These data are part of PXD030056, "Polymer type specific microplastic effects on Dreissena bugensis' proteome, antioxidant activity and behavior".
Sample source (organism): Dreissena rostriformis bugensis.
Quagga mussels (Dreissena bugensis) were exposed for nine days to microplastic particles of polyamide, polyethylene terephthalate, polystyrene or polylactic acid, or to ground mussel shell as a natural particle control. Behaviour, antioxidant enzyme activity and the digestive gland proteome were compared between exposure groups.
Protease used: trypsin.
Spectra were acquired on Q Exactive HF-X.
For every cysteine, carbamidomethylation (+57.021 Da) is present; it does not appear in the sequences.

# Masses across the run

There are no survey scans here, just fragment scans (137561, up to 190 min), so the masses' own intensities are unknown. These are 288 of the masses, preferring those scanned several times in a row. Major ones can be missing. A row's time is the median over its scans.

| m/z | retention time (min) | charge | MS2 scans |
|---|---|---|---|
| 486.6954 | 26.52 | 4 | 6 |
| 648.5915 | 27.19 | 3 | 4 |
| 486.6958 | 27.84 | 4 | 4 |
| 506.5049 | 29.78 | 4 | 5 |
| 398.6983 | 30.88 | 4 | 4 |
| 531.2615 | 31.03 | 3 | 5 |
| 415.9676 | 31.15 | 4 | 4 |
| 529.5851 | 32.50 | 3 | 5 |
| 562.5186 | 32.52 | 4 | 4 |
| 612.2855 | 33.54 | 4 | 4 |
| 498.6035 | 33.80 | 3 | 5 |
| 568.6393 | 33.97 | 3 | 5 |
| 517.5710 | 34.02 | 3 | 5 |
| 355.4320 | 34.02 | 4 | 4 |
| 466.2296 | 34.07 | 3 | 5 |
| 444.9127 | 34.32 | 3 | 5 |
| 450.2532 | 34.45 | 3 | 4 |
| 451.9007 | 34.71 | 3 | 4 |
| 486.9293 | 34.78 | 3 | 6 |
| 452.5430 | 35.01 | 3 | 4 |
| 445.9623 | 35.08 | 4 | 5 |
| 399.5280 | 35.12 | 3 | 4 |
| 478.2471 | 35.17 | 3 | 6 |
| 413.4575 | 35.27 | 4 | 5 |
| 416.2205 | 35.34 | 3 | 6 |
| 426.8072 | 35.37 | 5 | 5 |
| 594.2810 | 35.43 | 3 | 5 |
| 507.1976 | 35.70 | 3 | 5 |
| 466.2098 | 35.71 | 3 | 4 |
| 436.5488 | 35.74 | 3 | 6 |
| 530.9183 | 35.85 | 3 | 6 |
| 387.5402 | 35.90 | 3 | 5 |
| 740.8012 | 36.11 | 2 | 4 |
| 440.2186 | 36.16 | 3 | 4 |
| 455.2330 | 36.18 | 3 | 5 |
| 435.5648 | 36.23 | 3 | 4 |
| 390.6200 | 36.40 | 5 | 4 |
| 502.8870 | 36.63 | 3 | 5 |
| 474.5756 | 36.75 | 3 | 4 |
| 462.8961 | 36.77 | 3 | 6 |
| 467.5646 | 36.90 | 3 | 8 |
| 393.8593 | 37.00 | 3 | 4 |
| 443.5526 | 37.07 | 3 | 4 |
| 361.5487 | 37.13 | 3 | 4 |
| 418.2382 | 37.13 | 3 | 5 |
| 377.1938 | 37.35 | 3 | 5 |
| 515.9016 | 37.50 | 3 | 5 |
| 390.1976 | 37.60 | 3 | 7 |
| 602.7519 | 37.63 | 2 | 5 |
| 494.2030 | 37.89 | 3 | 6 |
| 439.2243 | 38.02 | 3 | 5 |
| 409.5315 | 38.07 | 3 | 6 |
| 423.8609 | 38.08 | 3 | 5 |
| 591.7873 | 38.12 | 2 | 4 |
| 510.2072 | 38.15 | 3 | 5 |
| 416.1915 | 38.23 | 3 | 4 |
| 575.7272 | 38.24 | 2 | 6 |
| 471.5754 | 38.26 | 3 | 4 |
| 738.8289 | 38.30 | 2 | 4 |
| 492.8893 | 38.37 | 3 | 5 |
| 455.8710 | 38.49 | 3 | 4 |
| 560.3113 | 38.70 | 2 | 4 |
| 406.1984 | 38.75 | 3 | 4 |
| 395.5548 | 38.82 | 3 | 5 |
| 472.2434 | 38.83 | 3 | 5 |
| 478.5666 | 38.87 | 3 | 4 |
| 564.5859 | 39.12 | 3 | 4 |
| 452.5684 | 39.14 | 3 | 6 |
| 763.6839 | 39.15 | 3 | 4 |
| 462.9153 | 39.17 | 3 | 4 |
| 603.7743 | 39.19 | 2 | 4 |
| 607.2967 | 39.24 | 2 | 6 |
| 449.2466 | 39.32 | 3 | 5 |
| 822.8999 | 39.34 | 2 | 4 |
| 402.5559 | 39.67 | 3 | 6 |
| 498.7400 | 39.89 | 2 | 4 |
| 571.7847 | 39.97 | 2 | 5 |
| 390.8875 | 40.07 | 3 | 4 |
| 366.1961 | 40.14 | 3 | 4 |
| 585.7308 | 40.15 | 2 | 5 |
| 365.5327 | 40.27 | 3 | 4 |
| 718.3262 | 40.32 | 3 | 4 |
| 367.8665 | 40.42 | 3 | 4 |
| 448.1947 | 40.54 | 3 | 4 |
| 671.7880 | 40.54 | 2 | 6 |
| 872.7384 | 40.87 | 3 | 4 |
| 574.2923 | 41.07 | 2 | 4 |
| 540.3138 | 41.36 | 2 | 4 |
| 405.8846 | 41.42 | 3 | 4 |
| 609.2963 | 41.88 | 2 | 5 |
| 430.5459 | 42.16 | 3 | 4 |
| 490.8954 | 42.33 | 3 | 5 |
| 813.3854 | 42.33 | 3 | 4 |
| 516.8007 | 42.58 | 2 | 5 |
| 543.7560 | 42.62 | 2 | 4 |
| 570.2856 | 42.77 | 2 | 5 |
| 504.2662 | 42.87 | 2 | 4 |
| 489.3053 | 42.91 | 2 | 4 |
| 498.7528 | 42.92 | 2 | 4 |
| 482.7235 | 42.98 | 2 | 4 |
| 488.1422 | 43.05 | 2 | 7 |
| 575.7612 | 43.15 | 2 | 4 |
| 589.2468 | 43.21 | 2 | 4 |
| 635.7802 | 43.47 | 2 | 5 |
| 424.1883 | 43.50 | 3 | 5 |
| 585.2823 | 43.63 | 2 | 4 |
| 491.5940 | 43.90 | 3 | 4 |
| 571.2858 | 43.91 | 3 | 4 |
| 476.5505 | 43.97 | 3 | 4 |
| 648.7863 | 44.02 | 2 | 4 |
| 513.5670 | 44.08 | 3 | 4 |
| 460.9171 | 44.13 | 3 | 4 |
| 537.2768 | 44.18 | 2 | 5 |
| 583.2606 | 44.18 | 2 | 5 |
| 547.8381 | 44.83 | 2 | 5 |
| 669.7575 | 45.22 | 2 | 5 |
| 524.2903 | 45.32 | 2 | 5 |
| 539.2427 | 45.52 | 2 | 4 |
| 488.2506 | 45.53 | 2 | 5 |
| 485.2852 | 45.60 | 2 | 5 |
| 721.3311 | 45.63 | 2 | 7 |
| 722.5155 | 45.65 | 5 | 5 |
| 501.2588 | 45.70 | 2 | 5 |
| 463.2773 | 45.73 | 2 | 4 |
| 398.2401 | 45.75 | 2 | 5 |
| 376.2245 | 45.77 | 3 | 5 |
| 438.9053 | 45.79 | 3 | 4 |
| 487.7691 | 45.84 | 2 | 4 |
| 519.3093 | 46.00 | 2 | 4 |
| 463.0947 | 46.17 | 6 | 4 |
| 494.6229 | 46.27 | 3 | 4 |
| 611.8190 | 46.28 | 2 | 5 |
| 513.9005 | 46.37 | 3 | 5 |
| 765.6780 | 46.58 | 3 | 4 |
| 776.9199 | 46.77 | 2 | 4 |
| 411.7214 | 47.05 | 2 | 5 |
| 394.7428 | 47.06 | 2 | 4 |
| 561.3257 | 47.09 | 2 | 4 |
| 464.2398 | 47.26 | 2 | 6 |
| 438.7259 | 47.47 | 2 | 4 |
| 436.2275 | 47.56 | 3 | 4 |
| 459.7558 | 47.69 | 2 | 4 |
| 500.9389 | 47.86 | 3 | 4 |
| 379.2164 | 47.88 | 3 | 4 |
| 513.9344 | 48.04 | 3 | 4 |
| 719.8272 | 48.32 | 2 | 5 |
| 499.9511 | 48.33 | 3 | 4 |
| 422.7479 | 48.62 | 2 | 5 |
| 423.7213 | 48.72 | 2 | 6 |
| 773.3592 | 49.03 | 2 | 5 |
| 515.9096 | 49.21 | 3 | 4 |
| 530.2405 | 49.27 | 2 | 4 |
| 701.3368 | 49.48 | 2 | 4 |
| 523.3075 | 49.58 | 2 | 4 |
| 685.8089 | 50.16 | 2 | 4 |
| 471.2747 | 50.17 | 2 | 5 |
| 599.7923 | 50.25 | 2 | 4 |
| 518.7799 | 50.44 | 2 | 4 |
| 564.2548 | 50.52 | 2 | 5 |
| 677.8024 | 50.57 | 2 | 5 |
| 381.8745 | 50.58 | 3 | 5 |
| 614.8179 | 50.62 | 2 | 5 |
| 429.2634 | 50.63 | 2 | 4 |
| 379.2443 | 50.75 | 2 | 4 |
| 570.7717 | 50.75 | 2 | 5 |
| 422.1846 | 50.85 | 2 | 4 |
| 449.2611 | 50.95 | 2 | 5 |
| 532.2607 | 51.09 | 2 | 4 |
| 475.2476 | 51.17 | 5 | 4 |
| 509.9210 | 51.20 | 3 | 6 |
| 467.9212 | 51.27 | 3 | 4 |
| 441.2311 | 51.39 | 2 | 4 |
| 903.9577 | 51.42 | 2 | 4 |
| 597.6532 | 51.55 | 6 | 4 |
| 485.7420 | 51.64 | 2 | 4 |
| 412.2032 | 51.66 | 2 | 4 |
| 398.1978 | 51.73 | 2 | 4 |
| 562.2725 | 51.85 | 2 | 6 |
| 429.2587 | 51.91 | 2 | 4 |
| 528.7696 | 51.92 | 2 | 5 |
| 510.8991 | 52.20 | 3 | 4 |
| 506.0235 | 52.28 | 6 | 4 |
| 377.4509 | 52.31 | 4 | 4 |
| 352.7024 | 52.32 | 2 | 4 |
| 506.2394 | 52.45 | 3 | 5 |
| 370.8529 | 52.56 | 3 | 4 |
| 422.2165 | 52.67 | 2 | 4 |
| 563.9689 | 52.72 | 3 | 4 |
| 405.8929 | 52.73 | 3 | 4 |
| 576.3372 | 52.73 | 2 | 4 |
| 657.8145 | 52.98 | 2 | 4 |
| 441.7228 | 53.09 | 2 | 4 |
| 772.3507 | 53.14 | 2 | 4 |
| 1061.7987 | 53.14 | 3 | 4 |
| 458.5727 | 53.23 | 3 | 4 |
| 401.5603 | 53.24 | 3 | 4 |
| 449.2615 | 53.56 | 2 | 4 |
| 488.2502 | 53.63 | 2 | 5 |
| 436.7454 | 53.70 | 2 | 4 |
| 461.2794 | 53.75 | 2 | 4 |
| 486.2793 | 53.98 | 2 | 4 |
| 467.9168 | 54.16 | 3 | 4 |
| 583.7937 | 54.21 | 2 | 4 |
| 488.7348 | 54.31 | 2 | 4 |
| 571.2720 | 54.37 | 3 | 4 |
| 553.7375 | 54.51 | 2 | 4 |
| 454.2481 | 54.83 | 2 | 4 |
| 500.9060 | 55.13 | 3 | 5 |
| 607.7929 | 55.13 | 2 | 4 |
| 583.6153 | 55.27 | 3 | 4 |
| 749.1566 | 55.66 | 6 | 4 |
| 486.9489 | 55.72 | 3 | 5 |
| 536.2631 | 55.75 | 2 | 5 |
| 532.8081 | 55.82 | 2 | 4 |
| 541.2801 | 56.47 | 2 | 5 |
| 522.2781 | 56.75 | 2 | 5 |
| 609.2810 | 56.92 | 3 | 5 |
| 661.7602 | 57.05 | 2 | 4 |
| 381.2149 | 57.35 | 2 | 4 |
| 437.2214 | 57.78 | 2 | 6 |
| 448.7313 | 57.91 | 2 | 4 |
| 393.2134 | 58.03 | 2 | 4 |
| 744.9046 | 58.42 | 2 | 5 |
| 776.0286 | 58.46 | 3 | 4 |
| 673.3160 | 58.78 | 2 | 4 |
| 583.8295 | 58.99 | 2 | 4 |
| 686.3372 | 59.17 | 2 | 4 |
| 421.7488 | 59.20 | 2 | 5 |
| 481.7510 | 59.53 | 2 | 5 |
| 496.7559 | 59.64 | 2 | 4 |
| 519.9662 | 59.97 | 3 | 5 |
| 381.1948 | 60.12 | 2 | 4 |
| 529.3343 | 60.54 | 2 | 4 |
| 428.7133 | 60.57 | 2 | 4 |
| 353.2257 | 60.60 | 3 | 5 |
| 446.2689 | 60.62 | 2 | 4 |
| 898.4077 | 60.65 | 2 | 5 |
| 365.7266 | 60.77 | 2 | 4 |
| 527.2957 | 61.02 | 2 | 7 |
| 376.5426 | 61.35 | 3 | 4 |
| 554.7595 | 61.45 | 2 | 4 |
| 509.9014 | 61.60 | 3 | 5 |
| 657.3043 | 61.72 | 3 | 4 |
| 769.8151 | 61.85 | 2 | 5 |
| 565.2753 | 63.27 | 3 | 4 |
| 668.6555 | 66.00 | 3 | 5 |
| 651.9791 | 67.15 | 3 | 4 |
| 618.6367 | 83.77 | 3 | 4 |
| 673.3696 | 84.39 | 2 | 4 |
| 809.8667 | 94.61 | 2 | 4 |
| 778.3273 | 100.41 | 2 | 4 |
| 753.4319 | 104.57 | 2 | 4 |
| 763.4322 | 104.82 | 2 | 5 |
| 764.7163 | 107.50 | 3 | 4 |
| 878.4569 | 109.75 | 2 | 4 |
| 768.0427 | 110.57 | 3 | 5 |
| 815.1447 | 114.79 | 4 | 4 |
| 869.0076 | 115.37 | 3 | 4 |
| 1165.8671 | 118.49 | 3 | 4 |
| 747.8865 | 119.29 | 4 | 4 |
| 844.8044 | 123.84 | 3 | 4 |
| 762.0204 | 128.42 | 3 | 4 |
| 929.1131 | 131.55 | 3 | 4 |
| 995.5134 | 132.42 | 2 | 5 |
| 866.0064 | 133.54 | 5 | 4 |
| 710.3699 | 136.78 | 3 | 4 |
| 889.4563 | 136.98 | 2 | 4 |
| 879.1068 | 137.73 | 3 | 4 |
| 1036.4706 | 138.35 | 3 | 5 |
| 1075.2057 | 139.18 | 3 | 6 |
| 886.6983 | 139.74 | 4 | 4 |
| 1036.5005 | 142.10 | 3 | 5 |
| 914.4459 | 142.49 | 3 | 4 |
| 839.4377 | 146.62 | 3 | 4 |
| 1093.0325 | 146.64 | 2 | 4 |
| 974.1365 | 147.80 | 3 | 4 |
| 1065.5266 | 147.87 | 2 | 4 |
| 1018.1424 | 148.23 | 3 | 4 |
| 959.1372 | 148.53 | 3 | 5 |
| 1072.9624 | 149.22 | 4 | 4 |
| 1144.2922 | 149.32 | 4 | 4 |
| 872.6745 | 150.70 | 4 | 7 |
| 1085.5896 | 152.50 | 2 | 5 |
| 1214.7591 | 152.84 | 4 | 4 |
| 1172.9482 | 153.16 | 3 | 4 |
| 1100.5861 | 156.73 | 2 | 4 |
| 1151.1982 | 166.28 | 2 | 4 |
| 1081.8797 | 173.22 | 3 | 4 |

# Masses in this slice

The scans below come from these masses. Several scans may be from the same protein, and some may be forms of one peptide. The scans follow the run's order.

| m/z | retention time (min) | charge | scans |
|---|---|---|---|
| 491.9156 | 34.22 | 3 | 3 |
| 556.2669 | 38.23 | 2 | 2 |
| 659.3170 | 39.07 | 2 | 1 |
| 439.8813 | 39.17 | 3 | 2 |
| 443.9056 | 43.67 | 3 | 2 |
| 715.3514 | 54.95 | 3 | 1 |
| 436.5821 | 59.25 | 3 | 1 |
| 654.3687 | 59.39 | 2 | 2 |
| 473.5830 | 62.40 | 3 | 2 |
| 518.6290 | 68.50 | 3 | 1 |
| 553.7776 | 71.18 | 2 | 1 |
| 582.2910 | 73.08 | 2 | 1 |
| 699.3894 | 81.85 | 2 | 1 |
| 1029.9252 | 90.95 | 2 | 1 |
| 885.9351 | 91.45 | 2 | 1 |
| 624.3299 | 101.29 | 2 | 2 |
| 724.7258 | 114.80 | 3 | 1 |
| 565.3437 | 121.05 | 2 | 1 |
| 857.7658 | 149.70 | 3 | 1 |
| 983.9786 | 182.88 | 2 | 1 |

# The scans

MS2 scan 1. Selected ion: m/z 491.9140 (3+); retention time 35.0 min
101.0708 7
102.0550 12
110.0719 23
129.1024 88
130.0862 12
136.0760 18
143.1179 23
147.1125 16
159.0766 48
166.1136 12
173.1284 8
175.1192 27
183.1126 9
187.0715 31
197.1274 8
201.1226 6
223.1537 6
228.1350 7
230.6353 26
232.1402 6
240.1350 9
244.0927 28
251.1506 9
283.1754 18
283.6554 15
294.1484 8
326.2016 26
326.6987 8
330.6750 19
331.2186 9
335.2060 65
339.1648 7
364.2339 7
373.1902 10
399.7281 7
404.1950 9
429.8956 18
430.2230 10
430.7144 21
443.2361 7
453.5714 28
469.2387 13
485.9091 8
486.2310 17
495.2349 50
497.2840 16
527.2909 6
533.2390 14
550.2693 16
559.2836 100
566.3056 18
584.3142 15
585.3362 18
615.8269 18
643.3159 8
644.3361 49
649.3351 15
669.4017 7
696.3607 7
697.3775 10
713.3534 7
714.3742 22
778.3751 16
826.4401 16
Best match: DAGIKEAEAEERR
Posterior probability: 99%
Other candidates: none close
Assignments: y9^2+ 559.2836, y8^2+ 495.2349, y11^2+ 644.3361, a2 159.0766, b2 187.0715, b3 244.0927, y12^3+ 453.5714, y1 175.1192, y3^2+ 230.6353, y7^2+ 430.7144, y5^2+ 330.6750, y11^3+ 429.8956, y10^2+ 615.8269, AEER internal 486.2310, y2^2+ 166.1136, immonium E 102.0550, y2 331.2186, parent-H2O^3+ 485.9091, y5-NH3 643.3159, b4-H2O 339.1648, y3-NH3 443.2361

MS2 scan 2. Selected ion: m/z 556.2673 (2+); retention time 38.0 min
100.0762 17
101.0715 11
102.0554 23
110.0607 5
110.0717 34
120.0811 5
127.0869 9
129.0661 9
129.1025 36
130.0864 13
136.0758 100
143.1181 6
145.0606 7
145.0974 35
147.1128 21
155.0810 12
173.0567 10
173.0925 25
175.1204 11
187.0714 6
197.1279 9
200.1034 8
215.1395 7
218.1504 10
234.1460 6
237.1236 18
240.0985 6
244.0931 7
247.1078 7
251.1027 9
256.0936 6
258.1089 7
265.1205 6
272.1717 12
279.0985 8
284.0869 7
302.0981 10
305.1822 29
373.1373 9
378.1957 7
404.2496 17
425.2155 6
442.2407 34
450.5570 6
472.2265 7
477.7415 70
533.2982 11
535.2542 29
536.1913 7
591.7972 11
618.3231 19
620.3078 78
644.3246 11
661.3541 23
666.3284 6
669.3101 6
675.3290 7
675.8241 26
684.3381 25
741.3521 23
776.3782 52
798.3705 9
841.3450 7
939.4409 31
Best match: ATYDQEVSAK
Posterior probability: 99%
Other candidates: none close
Assignments: immonium Y 136.0758, y7 776.3782, y1-H2O 129.1025, a2 145.0974, y8 939.4409, y3 305.1822, b2 173.0925, immonium E 102.0554, y6 661.3541, y1 147.1128, y4 404.2496, y1-NH3 130.0864, b2-H2O 155.0810, immonium Q 101.0715, y5 533.2982, y6-NH3 644.3246, y2 218.1504, DQE internal 373.1373

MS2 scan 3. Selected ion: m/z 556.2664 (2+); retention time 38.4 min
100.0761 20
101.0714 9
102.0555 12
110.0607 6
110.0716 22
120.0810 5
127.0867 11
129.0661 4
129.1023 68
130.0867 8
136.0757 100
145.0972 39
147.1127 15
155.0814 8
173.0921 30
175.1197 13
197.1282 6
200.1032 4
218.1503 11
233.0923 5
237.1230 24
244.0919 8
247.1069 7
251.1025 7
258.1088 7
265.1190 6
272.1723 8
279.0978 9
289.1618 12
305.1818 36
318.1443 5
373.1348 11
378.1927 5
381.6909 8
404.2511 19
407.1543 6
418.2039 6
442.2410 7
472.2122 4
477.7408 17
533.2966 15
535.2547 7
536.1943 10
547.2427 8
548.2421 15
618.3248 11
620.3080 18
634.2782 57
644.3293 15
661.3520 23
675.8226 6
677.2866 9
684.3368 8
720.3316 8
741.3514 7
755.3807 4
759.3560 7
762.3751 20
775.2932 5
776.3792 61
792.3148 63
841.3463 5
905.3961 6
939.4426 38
Same precursor as scan 2 and at about the same time. Recurring here: scan 2's y1, y2, y3, y4, y5, y6, y7 and y8.
Best match: ATYDQEVSAK
Posterior probability: 99%
Other candidates: none close
Assignments: immonium Y 136.0757, y1-H2O 129.1023, y7 776.3792, a2 145.0972, y8 939.4426, y3 305.1818, b2 173.0921, TY-CO internal 237.1230, y6 661.3520, y4 404.2511, y1 147.1127, y6-NH3 644.3293, y5 533.2966, immonium E 102.0555, DQE internal 373.1348, y2 218.1503, YD internal 279.0978, immonium Q 101.0714, DQ internal 244.0919, y1-NH3 130.0867, b2-H2O 155.0814, YD-CO internal 251.1025, QE internal 258.1088, y7-NH3 759.3560, TY-H2O internal 247.1069, YDQ internal 407.1543, TY internal 265.1190, b3-H2O 318.1443

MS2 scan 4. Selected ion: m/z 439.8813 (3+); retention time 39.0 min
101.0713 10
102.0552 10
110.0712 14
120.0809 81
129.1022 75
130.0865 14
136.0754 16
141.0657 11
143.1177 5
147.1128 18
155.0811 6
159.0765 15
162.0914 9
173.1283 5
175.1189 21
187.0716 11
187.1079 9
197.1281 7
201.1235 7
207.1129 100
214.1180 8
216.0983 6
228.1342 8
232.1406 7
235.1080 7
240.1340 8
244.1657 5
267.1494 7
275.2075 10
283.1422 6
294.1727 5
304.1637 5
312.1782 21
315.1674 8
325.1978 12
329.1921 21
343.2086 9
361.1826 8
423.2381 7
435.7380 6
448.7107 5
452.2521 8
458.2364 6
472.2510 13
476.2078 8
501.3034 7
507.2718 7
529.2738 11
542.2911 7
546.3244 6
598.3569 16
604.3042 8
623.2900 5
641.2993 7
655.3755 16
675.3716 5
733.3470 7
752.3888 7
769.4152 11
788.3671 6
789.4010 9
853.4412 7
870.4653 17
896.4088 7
Best match: DAGIKEAEAEER
Posterior probability: 55%
Other candidates: TINDM[+15.9949]EPPKEK (5%)
Different peptides fit this precursor.
Assignments, assuming the first: y1 175.1189, a2 159.0765, b2 187.0716, immonium E 102.0552, a3 216.0983, y2 304.1637

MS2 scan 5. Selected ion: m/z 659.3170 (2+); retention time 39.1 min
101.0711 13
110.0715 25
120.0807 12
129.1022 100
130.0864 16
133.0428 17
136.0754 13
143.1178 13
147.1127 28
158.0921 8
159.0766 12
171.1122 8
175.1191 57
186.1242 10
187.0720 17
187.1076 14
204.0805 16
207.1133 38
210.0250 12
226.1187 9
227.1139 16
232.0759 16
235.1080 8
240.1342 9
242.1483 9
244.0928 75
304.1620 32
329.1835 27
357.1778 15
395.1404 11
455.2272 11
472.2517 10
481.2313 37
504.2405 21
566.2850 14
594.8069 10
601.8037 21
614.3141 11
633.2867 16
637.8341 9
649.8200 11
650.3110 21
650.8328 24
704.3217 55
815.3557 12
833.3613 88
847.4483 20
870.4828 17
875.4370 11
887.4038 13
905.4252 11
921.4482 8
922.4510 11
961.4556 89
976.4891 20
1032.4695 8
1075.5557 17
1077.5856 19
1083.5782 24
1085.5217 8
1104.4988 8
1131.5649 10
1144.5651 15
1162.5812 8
Against scan 1, this peptide measures about 156.10 Da lighter. The peaks in common include that scan's b2, b3 and y1. Shifted by that mass, divided by the ion's charge: scan 1's y9^2+ to 481.2313 (y8^2+ here), y11^2+ to 566.2850 (y10^2+ here).
Best match: DAGIKEAEAEER
Posterior probability: 99%
Other candidates: none close
Assignments: y8 961.4556, y7 833.3613, b3 244.0928, y1 175.1191, y6 704.3217, y8^2+ 481.2313, y2 304.1620, a4 329.1835, y4 504.2405, y11^2+ 601.8037, parent-H2O^2+ 650.3110, b2 187.0720, y5 633.2867, b4 357.1778, y10^2+ 566.2850, GI-CO internal 143.1178, a2 159.0766, y7-H2O 815.3557, b6 614.3141, y10 1131.5649, AGI internal 242.1483, y1-NH3 158.0921, GI internal 171.1122

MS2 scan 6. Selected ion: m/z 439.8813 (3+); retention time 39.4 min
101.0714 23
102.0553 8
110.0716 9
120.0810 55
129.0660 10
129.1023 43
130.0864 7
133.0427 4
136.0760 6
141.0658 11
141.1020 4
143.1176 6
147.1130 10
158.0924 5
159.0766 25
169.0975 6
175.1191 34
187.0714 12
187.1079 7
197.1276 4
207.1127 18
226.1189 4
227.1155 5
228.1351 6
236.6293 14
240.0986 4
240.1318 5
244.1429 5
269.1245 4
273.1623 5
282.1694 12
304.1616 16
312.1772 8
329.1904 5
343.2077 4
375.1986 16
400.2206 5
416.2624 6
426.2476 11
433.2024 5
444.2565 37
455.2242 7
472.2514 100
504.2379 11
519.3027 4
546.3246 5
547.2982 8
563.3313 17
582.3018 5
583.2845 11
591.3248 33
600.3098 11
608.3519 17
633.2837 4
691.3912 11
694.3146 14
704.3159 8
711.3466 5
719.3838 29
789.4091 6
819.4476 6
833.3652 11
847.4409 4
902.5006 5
Same neutral mass as scan 5, at another charge and at about the same time. Recurring here: that scan's b2, y1, y2, y4, y5, y6 and y7.
Best match: DAGIKEAEAEER
Posterior probability: 99%
Other candidates: none close
Assignments: y1 175.1191, a2 159.0766, y2 304.1616, b2 187.0714, y4 504.2379, y7 833.3652, y6 704.3159, immonium E 102.0553, y1-NH3 158.0924, y3 433.2024, y5 633.2837
Likely also present: SRVTFQQPAER (3+, m/z 440.23): b3 343.2077, y3 375.1986, b4 444.2565, y4 472.2514, b5 591.3248, y5 600.3098, b6 719.3838, b7 847.4409

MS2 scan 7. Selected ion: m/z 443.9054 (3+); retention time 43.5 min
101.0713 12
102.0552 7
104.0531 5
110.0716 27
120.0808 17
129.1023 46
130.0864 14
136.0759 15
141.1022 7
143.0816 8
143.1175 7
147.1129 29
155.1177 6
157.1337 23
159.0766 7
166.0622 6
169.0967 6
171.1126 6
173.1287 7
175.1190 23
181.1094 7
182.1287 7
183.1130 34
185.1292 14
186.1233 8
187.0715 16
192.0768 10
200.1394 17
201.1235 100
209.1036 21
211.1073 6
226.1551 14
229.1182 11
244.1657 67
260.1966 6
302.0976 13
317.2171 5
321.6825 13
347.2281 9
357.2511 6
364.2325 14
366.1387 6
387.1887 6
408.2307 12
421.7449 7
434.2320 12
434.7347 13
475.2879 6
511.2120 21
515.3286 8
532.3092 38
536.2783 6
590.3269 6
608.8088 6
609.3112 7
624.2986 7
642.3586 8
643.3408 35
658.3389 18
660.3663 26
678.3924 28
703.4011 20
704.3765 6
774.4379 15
Best match: IGEAEAQKDAGIK
Posterior probability: 90%
Other candidates: none close
Assignments: y1-H2O 129.1023, y1 147.1129, y1-NH3 130.0864, immonium Q 101.0713, y12^2+ M+1 609.3112, immonium E 102.0552, a2 143.1175, y12^2+ 608.8088, y2 260.1966, b2 171.1126, y3 317.2171

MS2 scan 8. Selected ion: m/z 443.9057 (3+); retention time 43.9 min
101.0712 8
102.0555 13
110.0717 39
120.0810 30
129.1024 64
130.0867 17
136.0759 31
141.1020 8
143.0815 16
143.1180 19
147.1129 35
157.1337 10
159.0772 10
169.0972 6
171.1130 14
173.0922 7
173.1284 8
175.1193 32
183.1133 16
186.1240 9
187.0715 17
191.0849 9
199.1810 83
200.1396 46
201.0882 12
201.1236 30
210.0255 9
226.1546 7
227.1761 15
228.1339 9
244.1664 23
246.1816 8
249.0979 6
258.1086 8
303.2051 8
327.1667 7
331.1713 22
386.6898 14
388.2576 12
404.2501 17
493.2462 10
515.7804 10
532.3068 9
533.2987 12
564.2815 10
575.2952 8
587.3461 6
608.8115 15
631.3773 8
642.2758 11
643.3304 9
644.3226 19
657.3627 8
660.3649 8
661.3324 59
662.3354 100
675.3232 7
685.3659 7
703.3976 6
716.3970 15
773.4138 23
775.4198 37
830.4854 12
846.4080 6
The same precursor as scan 7 and at about the same time. Recurring here: scan 7's b2, y1 and y12^2+.
Best match: IGEAEAQKDAGIK
Posterior probability: 90%
Other candidates: none close
Assignments: y1-H2O 129.1024, y1 147.1129, a2 143.1180, y1-NH3 130.0867, y12^2+ 608.8115, b2 171.1130, immonium E 102.0555, y4 388.2576, y10^2+ 515.7804, immonium Q 101.0712, y6 631.3773

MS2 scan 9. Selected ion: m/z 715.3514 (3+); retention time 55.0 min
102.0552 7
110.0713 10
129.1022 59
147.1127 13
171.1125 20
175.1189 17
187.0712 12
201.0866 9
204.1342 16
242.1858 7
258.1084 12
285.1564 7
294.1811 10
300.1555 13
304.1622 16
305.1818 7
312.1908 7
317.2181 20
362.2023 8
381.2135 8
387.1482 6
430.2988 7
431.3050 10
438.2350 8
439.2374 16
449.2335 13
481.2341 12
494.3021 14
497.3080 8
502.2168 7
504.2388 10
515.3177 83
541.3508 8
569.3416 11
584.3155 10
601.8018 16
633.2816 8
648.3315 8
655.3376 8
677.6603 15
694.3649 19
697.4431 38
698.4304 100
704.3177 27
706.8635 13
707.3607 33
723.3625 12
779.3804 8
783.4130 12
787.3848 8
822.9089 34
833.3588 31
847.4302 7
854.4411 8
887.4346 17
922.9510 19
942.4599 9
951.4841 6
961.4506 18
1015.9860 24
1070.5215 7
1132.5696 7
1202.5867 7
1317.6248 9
Compared with scan 8, the neutral mass is about 814.34 Da heavier. Shared peaks include that scan's b2. Shifted by that mass, divided by the ion's charge: that scan's y1 to 961.4506 (y8 here), y4 to 1202.5867 (y11 here), y10^2+ to 922.9510 (y17^2+ here), y12^2+ to 1015.9860 (y19^2+ here).
Best match: IGEAEAQKDAGIKEAEAEER
Posterior probability: 99%
Other candidates: none close
Assignments: y15^2+ 822.9089, y7 833.3588, y6 704.3177, y19^2+ 1015.9860, b2 171.1125, y17^2+ 922.9510, y8 961.4506, y1 175.1189, y16^2+ 887.4346, y11^2+ 601.8018, y2 304.1622, y19^3+ 677.6603, b3 300.1555, y13^2+ 723.3625, GEA internal 258.1084, y8^2+ 481.2341, y4 504.2388, y12 1317.6248, b9 942.4599, y14^2+ 787.3848, y5 633.2816, immonium E 102.0552, b17-H2O^2+ 847.4302, b11 1070.5215, y11 1202.5867, GEAE internal 387.1482

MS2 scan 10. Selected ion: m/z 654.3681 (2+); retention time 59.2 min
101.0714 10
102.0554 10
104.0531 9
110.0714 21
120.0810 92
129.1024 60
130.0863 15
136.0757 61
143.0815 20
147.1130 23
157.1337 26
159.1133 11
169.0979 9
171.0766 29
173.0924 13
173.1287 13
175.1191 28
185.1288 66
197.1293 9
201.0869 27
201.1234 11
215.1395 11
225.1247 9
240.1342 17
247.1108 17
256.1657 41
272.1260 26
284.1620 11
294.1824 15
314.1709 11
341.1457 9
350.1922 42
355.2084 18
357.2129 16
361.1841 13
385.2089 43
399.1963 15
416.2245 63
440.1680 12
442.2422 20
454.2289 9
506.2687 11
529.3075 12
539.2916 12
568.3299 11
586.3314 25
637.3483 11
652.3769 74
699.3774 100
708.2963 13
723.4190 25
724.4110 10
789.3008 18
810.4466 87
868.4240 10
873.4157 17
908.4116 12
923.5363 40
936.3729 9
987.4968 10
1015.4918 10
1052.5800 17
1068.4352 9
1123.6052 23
Best match: IAAEISAPLSHAK
Posterior probability: 99%
Other candidates: none close
Assignments: y8 810.4466, y6 652.3769, b2 185.1288, y1-H2O 129.1024, b4 385.2089, b3 256.1657, y9 923.5363, a2 157.1337, AAE internal 272.1260, y7 723.4190, y1 147.1130, y11 1123.6052, immonium H 110.0714, y4 442.2422, y3 355.2084, y10 1052.5800, a4 357.2129, y1-NH3 130.0863, y2-NH3 201.1234, AEI internal 314.1709, immonium E 102.0554

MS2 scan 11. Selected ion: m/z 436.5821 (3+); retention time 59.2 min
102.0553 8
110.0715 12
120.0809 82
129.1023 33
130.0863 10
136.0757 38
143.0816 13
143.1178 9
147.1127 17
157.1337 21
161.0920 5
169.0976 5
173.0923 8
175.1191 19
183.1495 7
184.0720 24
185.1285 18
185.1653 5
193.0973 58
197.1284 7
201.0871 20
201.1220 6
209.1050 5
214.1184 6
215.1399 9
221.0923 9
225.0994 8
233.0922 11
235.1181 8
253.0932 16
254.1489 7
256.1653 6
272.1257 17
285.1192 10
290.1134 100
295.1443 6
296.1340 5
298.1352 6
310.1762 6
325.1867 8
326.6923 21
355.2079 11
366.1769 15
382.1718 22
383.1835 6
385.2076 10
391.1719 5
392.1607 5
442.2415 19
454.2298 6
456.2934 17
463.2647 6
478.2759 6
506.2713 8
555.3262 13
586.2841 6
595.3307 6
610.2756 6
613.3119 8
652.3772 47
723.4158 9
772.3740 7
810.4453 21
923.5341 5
The same neutral mass as scan 10, at another charge and at about the same time. The peaks in common include that scan's b4, y1, y3, y4, y6, y7, y8 and y9.
Best match: IAAEISAPLSHAK
Posterior probability: 99%
Other candidates: none close
Assignments: y6 652.3772, y1-H2O 129.1023, y8 810.4453, y6^2+ 326.6923, a2 157.1337, y4 442.2415, b2 185.1285, AAE internal 272.1257, y1 147.1127, y5 555.3262, immonium H 110.0715, y3 355.2079, b4 385.2076, y1-NH3 130.0863, y7 723.4158, PLSHA internal 506.2713, immonium E 102.0553, y2-NH3 201.1220, b3 256.1653, y9 923.5341, SHA internal 296.1340

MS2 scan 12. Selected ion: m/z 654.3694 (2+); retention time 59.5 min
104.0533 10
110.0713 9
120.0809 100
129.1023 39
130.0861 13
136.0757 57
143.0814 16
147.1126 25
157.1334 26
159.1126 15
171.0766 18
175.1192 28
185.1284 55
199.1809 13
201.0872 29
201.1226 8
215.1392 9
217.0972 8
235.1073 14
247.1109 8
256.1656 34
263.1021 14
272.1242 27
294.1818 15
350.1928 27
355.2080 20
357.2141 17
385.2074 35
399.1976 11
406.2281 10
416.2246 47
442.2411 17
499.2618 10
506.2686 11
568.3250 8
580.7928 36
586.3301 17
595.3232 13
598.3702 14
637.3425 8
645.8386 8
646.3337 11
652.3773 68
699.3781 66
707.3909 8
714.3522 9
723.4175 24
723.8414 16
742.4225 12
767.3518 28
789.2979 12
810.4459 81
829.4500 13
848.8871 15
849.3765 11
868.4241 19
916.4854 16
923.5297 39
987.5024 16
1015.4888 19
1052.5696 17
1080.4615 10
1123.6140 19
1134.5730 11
The same neutral mass as scan 11, in a different charge state and at about the same time. Shared peaks include scan 11's b4, y1, y3, y4, y6, y7, y8 and y9.
Best match: IAAEISAPLSHAK
Posterior probability: 99%
Other candidates: none close
Assignments: y8 810.4459, y6 652.3773, b2 185.1284, y1-H2O 129.1023, y9 923.5297, b4 385.2074, b3 256.1656, AAE internal 272.1242, a2 157.1334, y1 147.1126, y7 723.4175, y3 355.2080, y11 1123.6140, y4 442.2411, y10 1052.5696, a4 357.2141, y1-NH3 130.0861, PLSHA internal 506.2686, immonium H 110.0713, y2-NH3 201.1226

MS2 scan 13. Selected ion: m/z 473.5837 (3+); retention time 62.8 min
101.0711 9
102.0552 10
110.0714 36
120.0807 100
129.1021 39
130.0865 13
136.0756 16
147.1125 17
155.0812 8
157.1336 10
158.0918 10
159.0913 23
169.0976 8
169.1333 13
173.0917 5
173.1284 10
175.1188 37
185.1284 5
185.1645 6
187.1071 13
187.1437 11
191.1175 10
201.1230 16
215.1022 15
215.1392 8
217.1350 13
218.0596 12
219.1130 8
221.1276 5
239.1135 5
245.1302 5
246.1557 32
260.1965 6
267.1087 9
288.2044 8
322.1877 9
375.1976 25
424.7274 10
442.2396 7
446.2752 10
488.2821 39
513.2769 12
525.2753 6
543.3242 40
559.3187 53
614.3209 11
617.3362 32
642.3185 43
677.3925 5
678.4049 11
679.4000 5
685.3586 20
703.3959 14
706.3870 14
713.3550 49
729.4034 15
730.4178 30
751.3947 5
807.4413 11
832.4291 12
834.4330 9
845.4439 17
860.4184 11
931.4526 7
Best match: VRGEAEAFAIEAR
Posterior probability: 99%
Other candidates: none close
Assignments: b2-NH3^2+ 120.0807, y5 559.3187, b7 713.3550, b6 642.3185, y4 488.2821, y1 175.1188, y2 246.1557, y3 375.1976, a7 685.3586, y6 706.3870, b5 513.2769, a8 832.4291, b8 860.4184, a6 614.3209, y1-NH3 158.0918, AF-CO internal 191.1175, immonium E 102.0552, AI-CO internal 157.1336, AF internal 219.1130, b9 931.4526, b4 442.2396, AI internal 185.1284

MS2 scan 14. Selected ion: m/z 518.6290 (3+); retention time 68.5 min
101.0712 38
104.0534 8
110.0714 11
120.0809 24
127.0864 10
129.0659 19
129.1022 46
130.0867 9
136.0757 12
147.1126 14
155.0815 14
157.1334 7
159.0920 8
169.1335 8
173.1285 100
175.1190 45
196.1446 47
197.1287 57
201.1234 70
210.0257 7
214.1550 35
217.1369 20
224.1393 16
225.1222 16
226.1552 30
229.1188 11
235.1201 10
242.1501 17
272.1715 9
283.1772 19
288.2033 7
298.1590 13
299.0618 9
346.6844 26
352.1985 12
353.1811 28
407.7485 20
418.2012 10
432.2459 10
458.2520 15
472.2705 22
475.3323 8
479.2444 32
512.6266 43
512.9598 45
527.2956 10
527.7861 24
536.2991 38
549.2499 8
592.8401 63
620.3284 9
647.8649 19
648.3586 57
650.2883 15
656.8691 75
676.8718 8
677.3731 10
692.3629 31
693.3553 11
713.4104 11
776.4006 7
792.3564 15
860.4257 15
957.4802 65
Best match: QIQLQEQEIIRR
Posterior probability: 99%
Other candidates: none close
Assignments: y10^2+ 656.8691, y9^2+ 592.8401, y10-NH3^2+ 648.3586, parent-NH3^3+ 512.9598, y1 175.1190, parent-H2O^3+ 512.6266, y8^2+ 536.2991, a1 101.0712, a2 214.1550, b3-NH3 353.1811, y8-NH3^2+ 527.7861, y7^2+ 472.2705, y6^2+ 407.7485, y10-H2O^2+ 647.8649, b2 242.1501, b2-NH3 225.1222, b2-H2O 224.1393, b3-H2O 352.1985, y11^2+ 713.4104, y8-H2O^2+ 527.2956

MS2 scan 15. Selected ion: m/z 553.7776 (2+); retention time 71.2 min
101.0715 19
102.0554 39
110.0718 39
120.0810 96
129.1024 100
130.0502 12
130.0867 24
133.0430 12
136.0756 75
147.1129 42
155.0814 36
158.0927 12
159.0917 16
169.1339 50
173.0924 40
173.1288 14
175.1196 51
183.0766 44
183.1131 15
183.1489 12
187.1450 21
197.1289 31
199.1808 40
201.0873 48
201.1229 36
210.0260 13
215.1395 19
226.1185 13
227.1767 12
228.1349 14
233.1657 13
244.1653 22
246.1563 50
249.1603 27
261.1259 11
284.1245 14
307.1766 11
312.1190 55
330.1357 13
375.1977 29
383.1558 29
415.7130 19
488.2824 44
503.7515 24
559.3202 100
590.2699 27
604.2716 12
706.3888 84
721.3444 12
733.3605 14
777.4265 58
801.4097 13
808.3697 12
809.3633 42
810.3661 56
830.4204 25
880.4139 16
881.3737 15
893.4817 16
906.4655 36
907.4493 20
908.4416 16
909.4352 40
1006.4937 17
Against scan 13, the neutral mass is about 312.19 Da lighter. Recurring here: scan 13's y1, y2, y3, y4, y5 and y6. Moved by the same mass: scan 13's b5 to 201.0873 (b2 here).
Best match: EAEAFAIEAR
Posterior probability: 99%
Other candidates: none close
Assignments: y5 559.3202, immonium F 120.0810, y6 706.3888, y7 777.4265, b3-H2O 312.1190, y1 175.1196, y2 246.1563, b2 201.0873, y4 488.2824, b2-H2O 183.0766, a2 173.0924, a1 102.0554, y8 906.4655, y3 375.1977, b4-H2O 383.1558, y1-NH3 158.0927

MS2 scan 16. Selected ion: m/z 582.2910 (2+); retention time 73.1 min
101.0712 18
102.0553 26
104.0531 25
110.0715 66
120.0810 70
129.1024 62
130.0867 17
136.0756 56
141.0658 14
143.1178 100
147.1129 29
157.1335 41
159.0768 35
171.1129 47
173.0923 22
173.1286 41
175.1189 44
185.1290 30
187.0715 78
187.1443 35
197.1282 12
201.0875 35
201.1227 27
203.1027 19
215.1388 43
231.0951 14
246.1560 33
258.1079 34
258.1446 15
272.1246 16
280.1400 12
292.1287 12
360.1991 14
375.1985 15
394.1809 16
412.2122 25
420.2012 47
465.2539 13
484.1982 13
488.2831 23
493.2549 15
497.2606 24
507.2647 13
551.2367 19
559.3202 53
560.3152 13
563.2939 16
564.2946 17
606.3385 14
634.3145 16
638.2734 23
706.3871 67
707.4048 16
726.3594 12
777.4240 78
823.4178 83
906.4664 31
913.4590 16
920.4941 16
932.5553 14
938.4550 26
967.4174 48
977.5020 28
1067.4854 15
Compared with scan 15, the neutral mass is about 57.03 Da heavier. Recurring here: that scan's y1, y2, y3, y4, y5, y6, y7 and y8. Moved by the same mass: scan 15's b2 to 258.1079 (b3 here).
Best match: GEAEAFAIEAR
Posterior probability: 99%
Other candidates: none close
Assignments: b2 187.0715, y7 777.4240, immonium F 120.0810, y6 706.3871, y5 559.3202, y1 175.1189, a2 159.0768, b3 258.1079, y2 246.1560, y8 906.4664, y9 977.5020, immonium E 102.0553, y4 488.2831, AEA internal 272.1246, y3 375.1985

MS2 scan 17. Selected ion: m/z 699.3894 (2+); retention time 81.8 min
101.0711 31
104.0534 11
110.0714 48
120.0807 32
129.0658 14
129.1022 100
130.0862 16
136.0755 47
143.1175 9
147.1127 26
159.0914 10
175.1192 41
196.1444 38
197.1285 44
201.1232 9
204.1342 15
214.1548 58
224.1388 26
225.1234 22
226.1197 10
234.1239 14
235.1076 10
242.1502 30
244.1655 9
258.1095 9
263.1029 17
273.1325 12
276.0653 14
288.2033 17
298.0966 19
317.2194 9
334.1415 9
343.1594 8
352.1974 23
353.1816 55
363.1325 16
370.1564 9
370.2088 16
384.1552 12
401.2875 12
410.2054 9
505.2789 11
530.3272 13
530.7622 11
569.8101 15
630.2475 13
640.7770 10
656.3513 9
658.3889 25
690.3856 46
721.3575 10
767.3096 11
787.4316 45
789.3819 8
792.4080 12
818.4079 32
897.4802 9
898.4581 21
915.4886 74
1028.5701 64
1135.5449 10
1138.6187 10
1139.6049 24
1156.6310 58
Best match: QIQLQEQEIIR
Posterior probability: 99%
Other candidates: none close
Assignments: y7 915.4886, y8 1028.5701, y9 1156.6310, a2 214.1548, b3-NH3 353.1816, parent-H2O^2+ 690.3856, y6 787.4316, y1 175.1192, a1 101.0711, b2 242.1502, b2-H2O 224.1388, y5 658.3889, y9-NH3 1139.6049, b3-H2O 352.1974, b2-NH3 225.1234, y7-NH3 898.4581, y2 288.2033, b3 370.2088, y9-H2O^2+ 569.8101, y4 530.3272, y3 401.2875, y9-H2O 1138.6187, QE internal 258.1095, y7-H2O 897.4802

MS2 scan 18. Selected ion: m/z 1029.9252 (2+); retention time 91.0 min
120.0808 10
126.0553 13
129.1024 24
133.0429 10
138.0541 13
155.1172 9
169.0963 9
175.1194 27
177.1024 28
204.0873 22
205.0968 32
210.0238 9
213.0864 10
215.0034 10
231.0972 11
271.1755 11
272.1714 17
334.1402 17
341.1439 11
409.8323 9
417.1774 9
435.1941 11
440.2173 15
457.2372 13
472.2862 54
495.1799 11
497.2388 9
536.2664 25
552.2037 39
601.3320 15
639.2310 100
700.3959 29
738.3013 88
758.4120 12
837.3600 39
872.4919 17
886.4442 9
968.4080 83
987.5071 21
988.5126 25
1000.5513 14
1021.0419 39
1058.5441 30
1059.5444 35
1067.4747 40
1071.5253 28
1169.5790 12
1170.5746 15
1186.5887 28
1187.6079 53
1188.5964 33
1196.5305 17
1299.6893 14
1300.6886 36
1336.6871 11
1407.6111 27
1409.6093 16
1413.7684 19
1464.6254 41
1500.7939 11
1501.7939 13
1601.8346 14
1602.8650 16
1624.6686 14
Best match: GFETCGPNEVMVVSGCCR
Posterior probability: 99%
Other candidates: none close
Assignments: y5 639.2310, y6 738.3013, y8 968.4080, y13 1464.6254, y9 1067.4747, y4 552.2037, y7 837.3600, b2 205.0968, a2 177.1024, y1 175.1194, y12 1407.6111, y10 1196.5305, b3 334.1402, y14 1624.6686, PNE internal 341.1439, ET internal 231.0972, y3 495.1799, b4 435.1941, immonium C(cam) 133.0429, ET-H2O internal 213.0864, immonium F 120.0808, b4-H2O 417.1774

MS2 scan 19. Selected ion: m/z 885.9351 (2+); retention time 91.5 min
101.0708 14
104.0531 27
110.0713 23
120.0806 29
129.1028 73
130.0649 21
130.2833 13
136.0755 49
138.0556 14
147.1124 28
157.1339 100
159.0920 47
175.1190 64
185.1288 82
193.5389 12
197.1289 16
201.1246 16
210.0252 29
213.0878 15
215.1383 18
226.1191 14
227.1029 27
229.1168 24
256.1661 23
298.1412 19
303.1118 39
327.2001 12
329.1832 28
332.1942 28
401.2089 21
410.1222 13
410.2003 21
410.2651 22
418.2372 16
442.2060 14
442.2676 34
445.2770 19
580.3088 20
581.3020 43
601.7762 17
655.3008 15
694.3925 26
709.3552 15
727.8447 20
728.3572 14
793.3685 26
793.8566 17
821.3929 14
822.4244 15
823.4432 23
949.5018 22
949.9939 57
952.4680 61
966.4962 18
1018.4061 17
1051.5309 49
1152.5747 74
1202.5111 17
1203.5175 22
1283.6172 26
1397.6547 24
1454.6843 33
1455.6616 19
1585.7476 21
Best match: AIMGNMTVEEIYKDR as its M+1 isotope
Posterior probability: 99%
Other candidates: none close
Assignments: a2 157.1339, b2 185.1288, y9 1152.5747, y1 175.1190, y7 952.4680, y8 1051.5309, immonium Y 136.0755, y4 581.3020, MGN internal 303.1118, y12 1454.6843, immonium M 104.0531, y10 1283.6172, y5 694.3925, y13^2+ 793.3685, y11 1397.6547, VE internal 229.1168, y6 823.4432, y3-NH3 401.2089, y13 1585.7476, y12^2+ 727.8447, y3 418.2372

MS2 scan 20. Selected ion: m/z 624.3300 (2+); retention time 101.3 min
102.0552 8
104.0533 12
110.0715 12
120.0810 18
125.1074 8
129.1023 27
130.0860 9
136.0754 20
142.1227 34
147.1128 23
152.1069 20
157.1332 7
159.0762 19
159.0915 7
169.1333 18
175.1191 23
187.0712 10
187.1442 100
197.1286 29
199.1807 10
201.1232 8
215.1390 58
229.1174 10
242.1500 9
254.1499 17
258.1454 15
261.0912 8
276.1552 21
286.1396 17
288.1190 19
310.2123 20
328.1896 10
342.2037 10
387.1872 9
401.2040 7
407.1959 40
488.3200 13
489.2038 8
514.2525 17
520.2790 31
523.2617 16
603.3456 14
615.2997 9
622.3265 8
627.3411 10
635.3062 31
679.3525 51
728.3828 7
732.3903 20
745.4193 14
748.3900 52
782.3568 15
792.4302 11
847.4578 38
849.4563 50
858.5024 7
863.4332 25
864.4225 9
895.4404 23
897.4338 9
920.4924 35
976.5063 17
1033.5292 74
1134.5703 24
Best match: LTGEVLDIMEK
Posterior probability: 99%
Other candidates: none close
Assignments: a2 187.1442, y9 1033.5292, b2 215.1390, y6 748.3900, y3 407.1959, y7 847.4578, y5 635.3062, y4 520.2790, b2-H2O 197.1286, y1-H2O 129.1023, y10 1134.5703, y1 147.1128, y2 276.1552, TG internal 159.0762, TGE internal 288.1190, b3-H2O 254.1499, GEV internal 286.1396, y8 976.5063, y2-H2O 258.1454, immonium M 104.0533, EVL internal 342.2037, GE internal 187.0712, EV internal 229.1174, VLD internal 328.1896, TGEV internal 387.1872, y1-NH3 130.0860, EV-CO internal 201.1232, DIME internal 489.2038, ME internal 261.0912, immonium E 102.0552, b4 401.2040, b7 728.3828

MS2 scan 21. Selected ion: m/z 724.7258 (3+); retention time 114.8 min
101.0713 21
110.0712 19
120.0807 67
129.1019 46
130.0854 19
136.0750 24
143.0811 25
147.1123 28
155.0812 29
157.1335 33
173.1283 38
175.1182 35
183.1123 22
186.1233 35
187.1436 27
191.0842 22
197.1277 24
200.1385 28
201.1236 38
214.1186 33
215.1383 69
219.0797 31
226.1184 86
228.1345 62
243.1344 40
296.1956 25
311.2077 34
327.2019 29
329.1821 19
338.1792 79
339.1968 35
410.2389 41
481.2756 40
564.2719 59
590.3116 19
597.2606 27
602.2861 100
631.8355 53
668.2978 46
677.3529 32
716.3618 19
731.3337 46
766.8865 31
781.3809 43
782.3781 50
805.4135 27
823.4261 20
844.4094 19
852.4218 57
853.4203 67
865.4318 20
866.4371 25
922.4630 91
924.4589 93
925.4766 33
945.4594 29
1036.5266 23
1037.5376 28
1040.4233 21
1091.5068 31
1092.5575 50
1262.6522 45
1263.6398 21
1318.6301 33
Best match: LSLNVITLNIDSHNVYTQK
Posterior probability: 90%
Other candidates: none close
Assignments: y1-H2O 129.1019, b4-H2O 410.2389, a2 173.1283, b2 201.1236, y11 1318.6301, y9 1091.5068, y13^2+ 766.8865, y1 147.1123, b3-H2O 296.1956, immonium Y 136.0750, b2-H2O 183.1123, immonium Q 101.0713, y14^2+ 823.4261, immonium H 110.0712, y12^2+ 716.3618, y1-NH3 130.0854

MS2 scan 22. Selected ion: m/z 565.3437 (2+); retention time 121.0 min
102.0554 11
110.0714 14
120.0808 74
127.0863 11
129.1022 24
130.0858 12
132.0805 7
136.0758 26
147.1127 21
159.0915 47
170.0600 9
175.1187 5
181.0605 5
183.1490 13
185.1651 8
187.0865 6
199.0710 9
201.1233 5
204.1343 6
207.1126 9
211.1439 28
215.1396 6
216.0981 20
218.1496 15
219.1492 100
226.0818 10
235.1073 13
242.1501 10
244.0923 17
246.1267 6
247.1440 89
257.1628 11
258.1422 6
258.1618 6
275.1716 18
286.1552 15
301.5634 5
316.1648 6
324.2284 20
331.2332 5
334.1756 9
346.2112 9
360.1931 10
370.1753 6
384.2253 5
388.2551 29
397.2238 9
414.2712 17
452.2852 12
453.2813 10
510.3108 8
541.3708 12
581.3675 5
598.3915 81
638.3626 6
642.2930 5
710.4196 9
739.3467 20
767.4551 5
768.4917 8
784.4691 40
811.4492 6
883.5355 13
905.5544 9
Best match: VFVWPIIQK
Posterior probability: 99%
Other candidates: none close
Assignments: a2 219.1492, b2 247.1440, y5 598.3915, immonium F 120.0808, immonium W 159.0915, y6 784.4691, y3 388.2551, PI internal 211.1439, y1-H2O 129.1022, y1 147.1127, PII internal 324.2284, y2 275.1716, VW internal 286.1552, y7 883.5355, PI-CO internal 183.1490, PIIQ internal 452.2852, y1-NH3 130.0858, y2-H2O 257.1628, IQ internal 242.1501, b3 346.2112, WPI internal 397.2238, WPII internal 510.3108, VW-CO internal 258.1618, y2-NH3 258.1422, y5-NH3 581.3675, y6-NH3^2+ 384.2253
Likely also present: NEVSFVIHNLPIIAK (3+, m/z 565.33): y2 218.1496, b2 244.0923, y3 331.2332, y5 541.3708, y7 768.4917, y8 905.5544

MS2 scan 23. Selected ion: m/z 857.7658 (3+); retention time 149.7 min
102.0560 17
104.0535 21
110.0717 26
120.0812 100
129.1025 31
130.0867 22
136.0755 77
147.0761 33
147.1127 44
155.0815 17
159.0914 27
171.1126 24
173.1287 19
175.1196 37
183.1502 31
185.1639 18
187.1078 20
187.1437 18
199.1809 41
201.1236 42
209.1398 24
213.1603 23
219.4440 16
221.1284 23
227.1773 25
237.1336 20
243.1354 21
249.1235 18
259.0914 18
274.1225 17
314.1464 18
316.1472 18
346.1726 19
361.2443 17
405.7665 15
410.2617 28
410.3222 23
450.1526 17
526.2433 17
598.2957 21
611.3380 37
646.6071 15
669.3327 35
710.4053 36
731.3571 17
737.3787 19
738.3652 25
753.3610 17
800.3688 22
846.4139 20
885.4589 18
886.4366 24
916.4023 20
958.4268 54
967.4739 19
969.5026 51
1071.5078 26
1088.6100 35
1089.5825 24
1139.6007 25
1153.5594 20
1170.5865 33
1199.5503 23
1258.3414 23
Best match: HVFDVASSDLVNM[+15.9949]GICVVSYTLK as its M+1 isotope
Posterior probability: 85%
Other candidates: none close
Assignments: immonium F 120.0812, immonium Y 136.0755, b9 958.4268, y8 969.5026, y1 147.1127, y5 611.3380, y6 710.4053, b6 669.3327, y1-H2O 129.1025, immonium H 110.0717, b10 1071.5078, y10 1139.6007, a2 209.1398, VA internal 171.1126, LV internal 213.1603, y1-NH3 130.0867, immonium M 104.0535, b5 598.2957, VS internal 187.1078, b2 237.1336, LV-CO internal 185.1639, SDL internal 316.1472, y3 361.2443, IC internal 274.1225

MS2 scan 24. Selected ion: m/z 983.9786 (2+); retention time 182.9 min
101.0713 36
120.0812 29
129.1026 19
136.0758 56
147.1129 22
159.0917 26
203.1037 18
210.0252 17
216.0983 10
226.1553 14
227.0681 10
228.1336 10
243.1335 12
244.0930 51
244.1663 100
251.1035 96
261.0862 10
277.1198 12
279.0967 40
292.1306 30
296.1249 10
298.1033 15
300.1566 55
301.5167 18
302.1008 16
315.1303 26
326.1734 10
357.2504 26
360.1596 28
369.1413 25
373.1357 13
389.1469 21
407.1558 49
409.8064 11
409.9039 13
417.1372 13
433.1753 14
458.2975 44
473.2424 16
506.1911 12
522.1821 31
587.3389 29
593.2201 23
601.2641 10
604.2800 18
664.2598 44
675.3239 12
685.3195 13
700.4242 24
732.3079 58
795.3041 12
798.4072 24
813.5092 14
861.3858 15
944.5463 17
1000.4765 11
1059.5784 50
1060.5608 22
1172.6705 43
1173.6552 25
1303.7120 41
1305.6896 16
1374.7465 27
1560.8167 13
Best match: DYQDAAMIDMILETLPK
Posterior probability: 99%
Other candidates: none close
Assignments: y2 244.1663, a2 251.1035, immonium Y 136.0758, QD internal 244.0930, y9 1059.5784, b3 407.1558, y4 458.2975, b6 664.2598, y10 1172.6705, y11 1303.7120, b2 279.0967, immonium Q 101.0713, b4 522.1821, YQ internal 292.1306, y5 587.3389, MID internal 360.1596, y12 1374.7465, QDA internal 315.1303, y3 357.2504, y6 700.4242, b5 593.2201, y1 147.1129, b3-H2O 389.1469, y1-H2O 129.1026, y8 944.5463, IDMI internal 473.2424, y2-H2O 226.1553, y7 813.5092, y14 1560.8167, b7 795.3041, LE internal 243.1335, QD-CO internal 216.0983, b2-H2O 261.0862

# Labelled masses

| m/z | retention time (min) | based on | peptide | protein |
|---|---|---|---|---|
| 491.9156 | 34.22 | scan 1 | DAGIKEAEAEERR | Band 7 domain-containing protein (A0A9D4FI36) |
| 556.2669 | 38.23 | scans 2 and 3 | ATYDQEVSAK | Band 7 domain-containing protein (A0A9D4FI36) |
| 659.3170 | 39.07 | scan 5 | DAGIKEAEAEER | Band 7 domain-containing protein (A0A9D4FI36) |
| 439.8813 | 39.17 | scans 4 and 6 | DAGIKEAEAEER | Band 7 domain-containing protein (A0A9D4FI36) |
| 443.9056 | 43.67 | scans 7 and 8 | IGEAEAQKDAGIK | Band 7 domain-containing protein (A0A9D4FI36) |
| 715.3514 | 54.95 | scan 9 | IGEAEAQKDAGIKEAEAEER | Band 7 domain-containing protein (A0A9D4FI36) |
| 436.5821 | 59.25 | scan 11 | IAAEISAPLSHAK | Band 7 domain-containing protein (A0A9D4FI36) |
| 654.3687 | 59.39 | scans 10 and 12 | IAAEISAPLSHAK | Band 7 domain-containing protein (A0A9D4FI36) |
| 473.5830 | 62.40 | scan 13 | VRGEAEAFAIEAR | Band 7 domain-containing protein (A0A9D4FI36) |
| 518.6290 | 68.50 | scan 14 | QIQLQEQEIIRR | Band 7 domain-containing protein (A0A9D4FI36) |
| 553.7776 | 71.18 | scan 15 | EAEAFAIEAR | Band 7 domain-containing protein (A0A9D4FI36) |
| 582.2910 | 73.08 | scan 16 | GEAEAFAIEAR | Band 7 domain-containing protein (A0A9D4FI36) |
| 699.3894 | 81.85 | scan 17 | QIQLQEQEIIR | Band 7 domain-containing protein (A0A9D4FI36) |
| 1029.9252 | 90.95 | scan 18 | GFETCGPNEVMVVSGCCR | Band 7 domain-containing protein (A0A9D4FI36) |
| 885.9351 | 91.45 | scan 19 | AIMGNMTVEEIYKDR as its M+1 isotope | Band 7 domain-containing protein (A0A9D4FI36) |
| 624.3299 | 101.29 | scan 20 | LTGEVLDIMEK | Band 7 domain-containing protein (A0A9D4FI36) |
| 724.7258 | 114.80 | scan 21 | LSLNVITLNIDSHNVYTQK | Band 7 domain-containing protein (A0A9D4FI36) |
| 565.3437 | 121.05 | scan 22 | VFVWPIIQK | Band 7 domain-containing protein (A0A9D4FI36) |
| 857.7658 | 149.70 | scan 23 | HVFDVASSDLVNM[+15.9949]GICVVSYTLK as its M+1 isotope | Band 7 domain-containing protein (A0A9D4FI36) |
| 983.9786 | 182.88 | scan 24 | DYQDAAMIDMILETLPK | Band 7 domain-containing protein (A0A9D4FI36) |

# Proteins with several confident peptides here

- Scans 1, 2, 3, 5, 6, 7, 8, 9, 10, 11, 12, 13, 14, 15, 16, 17, 18, 19, 20, 21, 22, 23 and 24: 18 peptides of Band 7 domain-containing protein (DPMN_150656, A0A9D4FI36, Dreissena polymorpha). These scans cover residues 2-19, 30-38, 42-60, 111-125, 131-153, 179-199, 222-231, 265-276, 319-331, 348-377 and 394-404 of its 428 residues. Scan 4 may belong here too.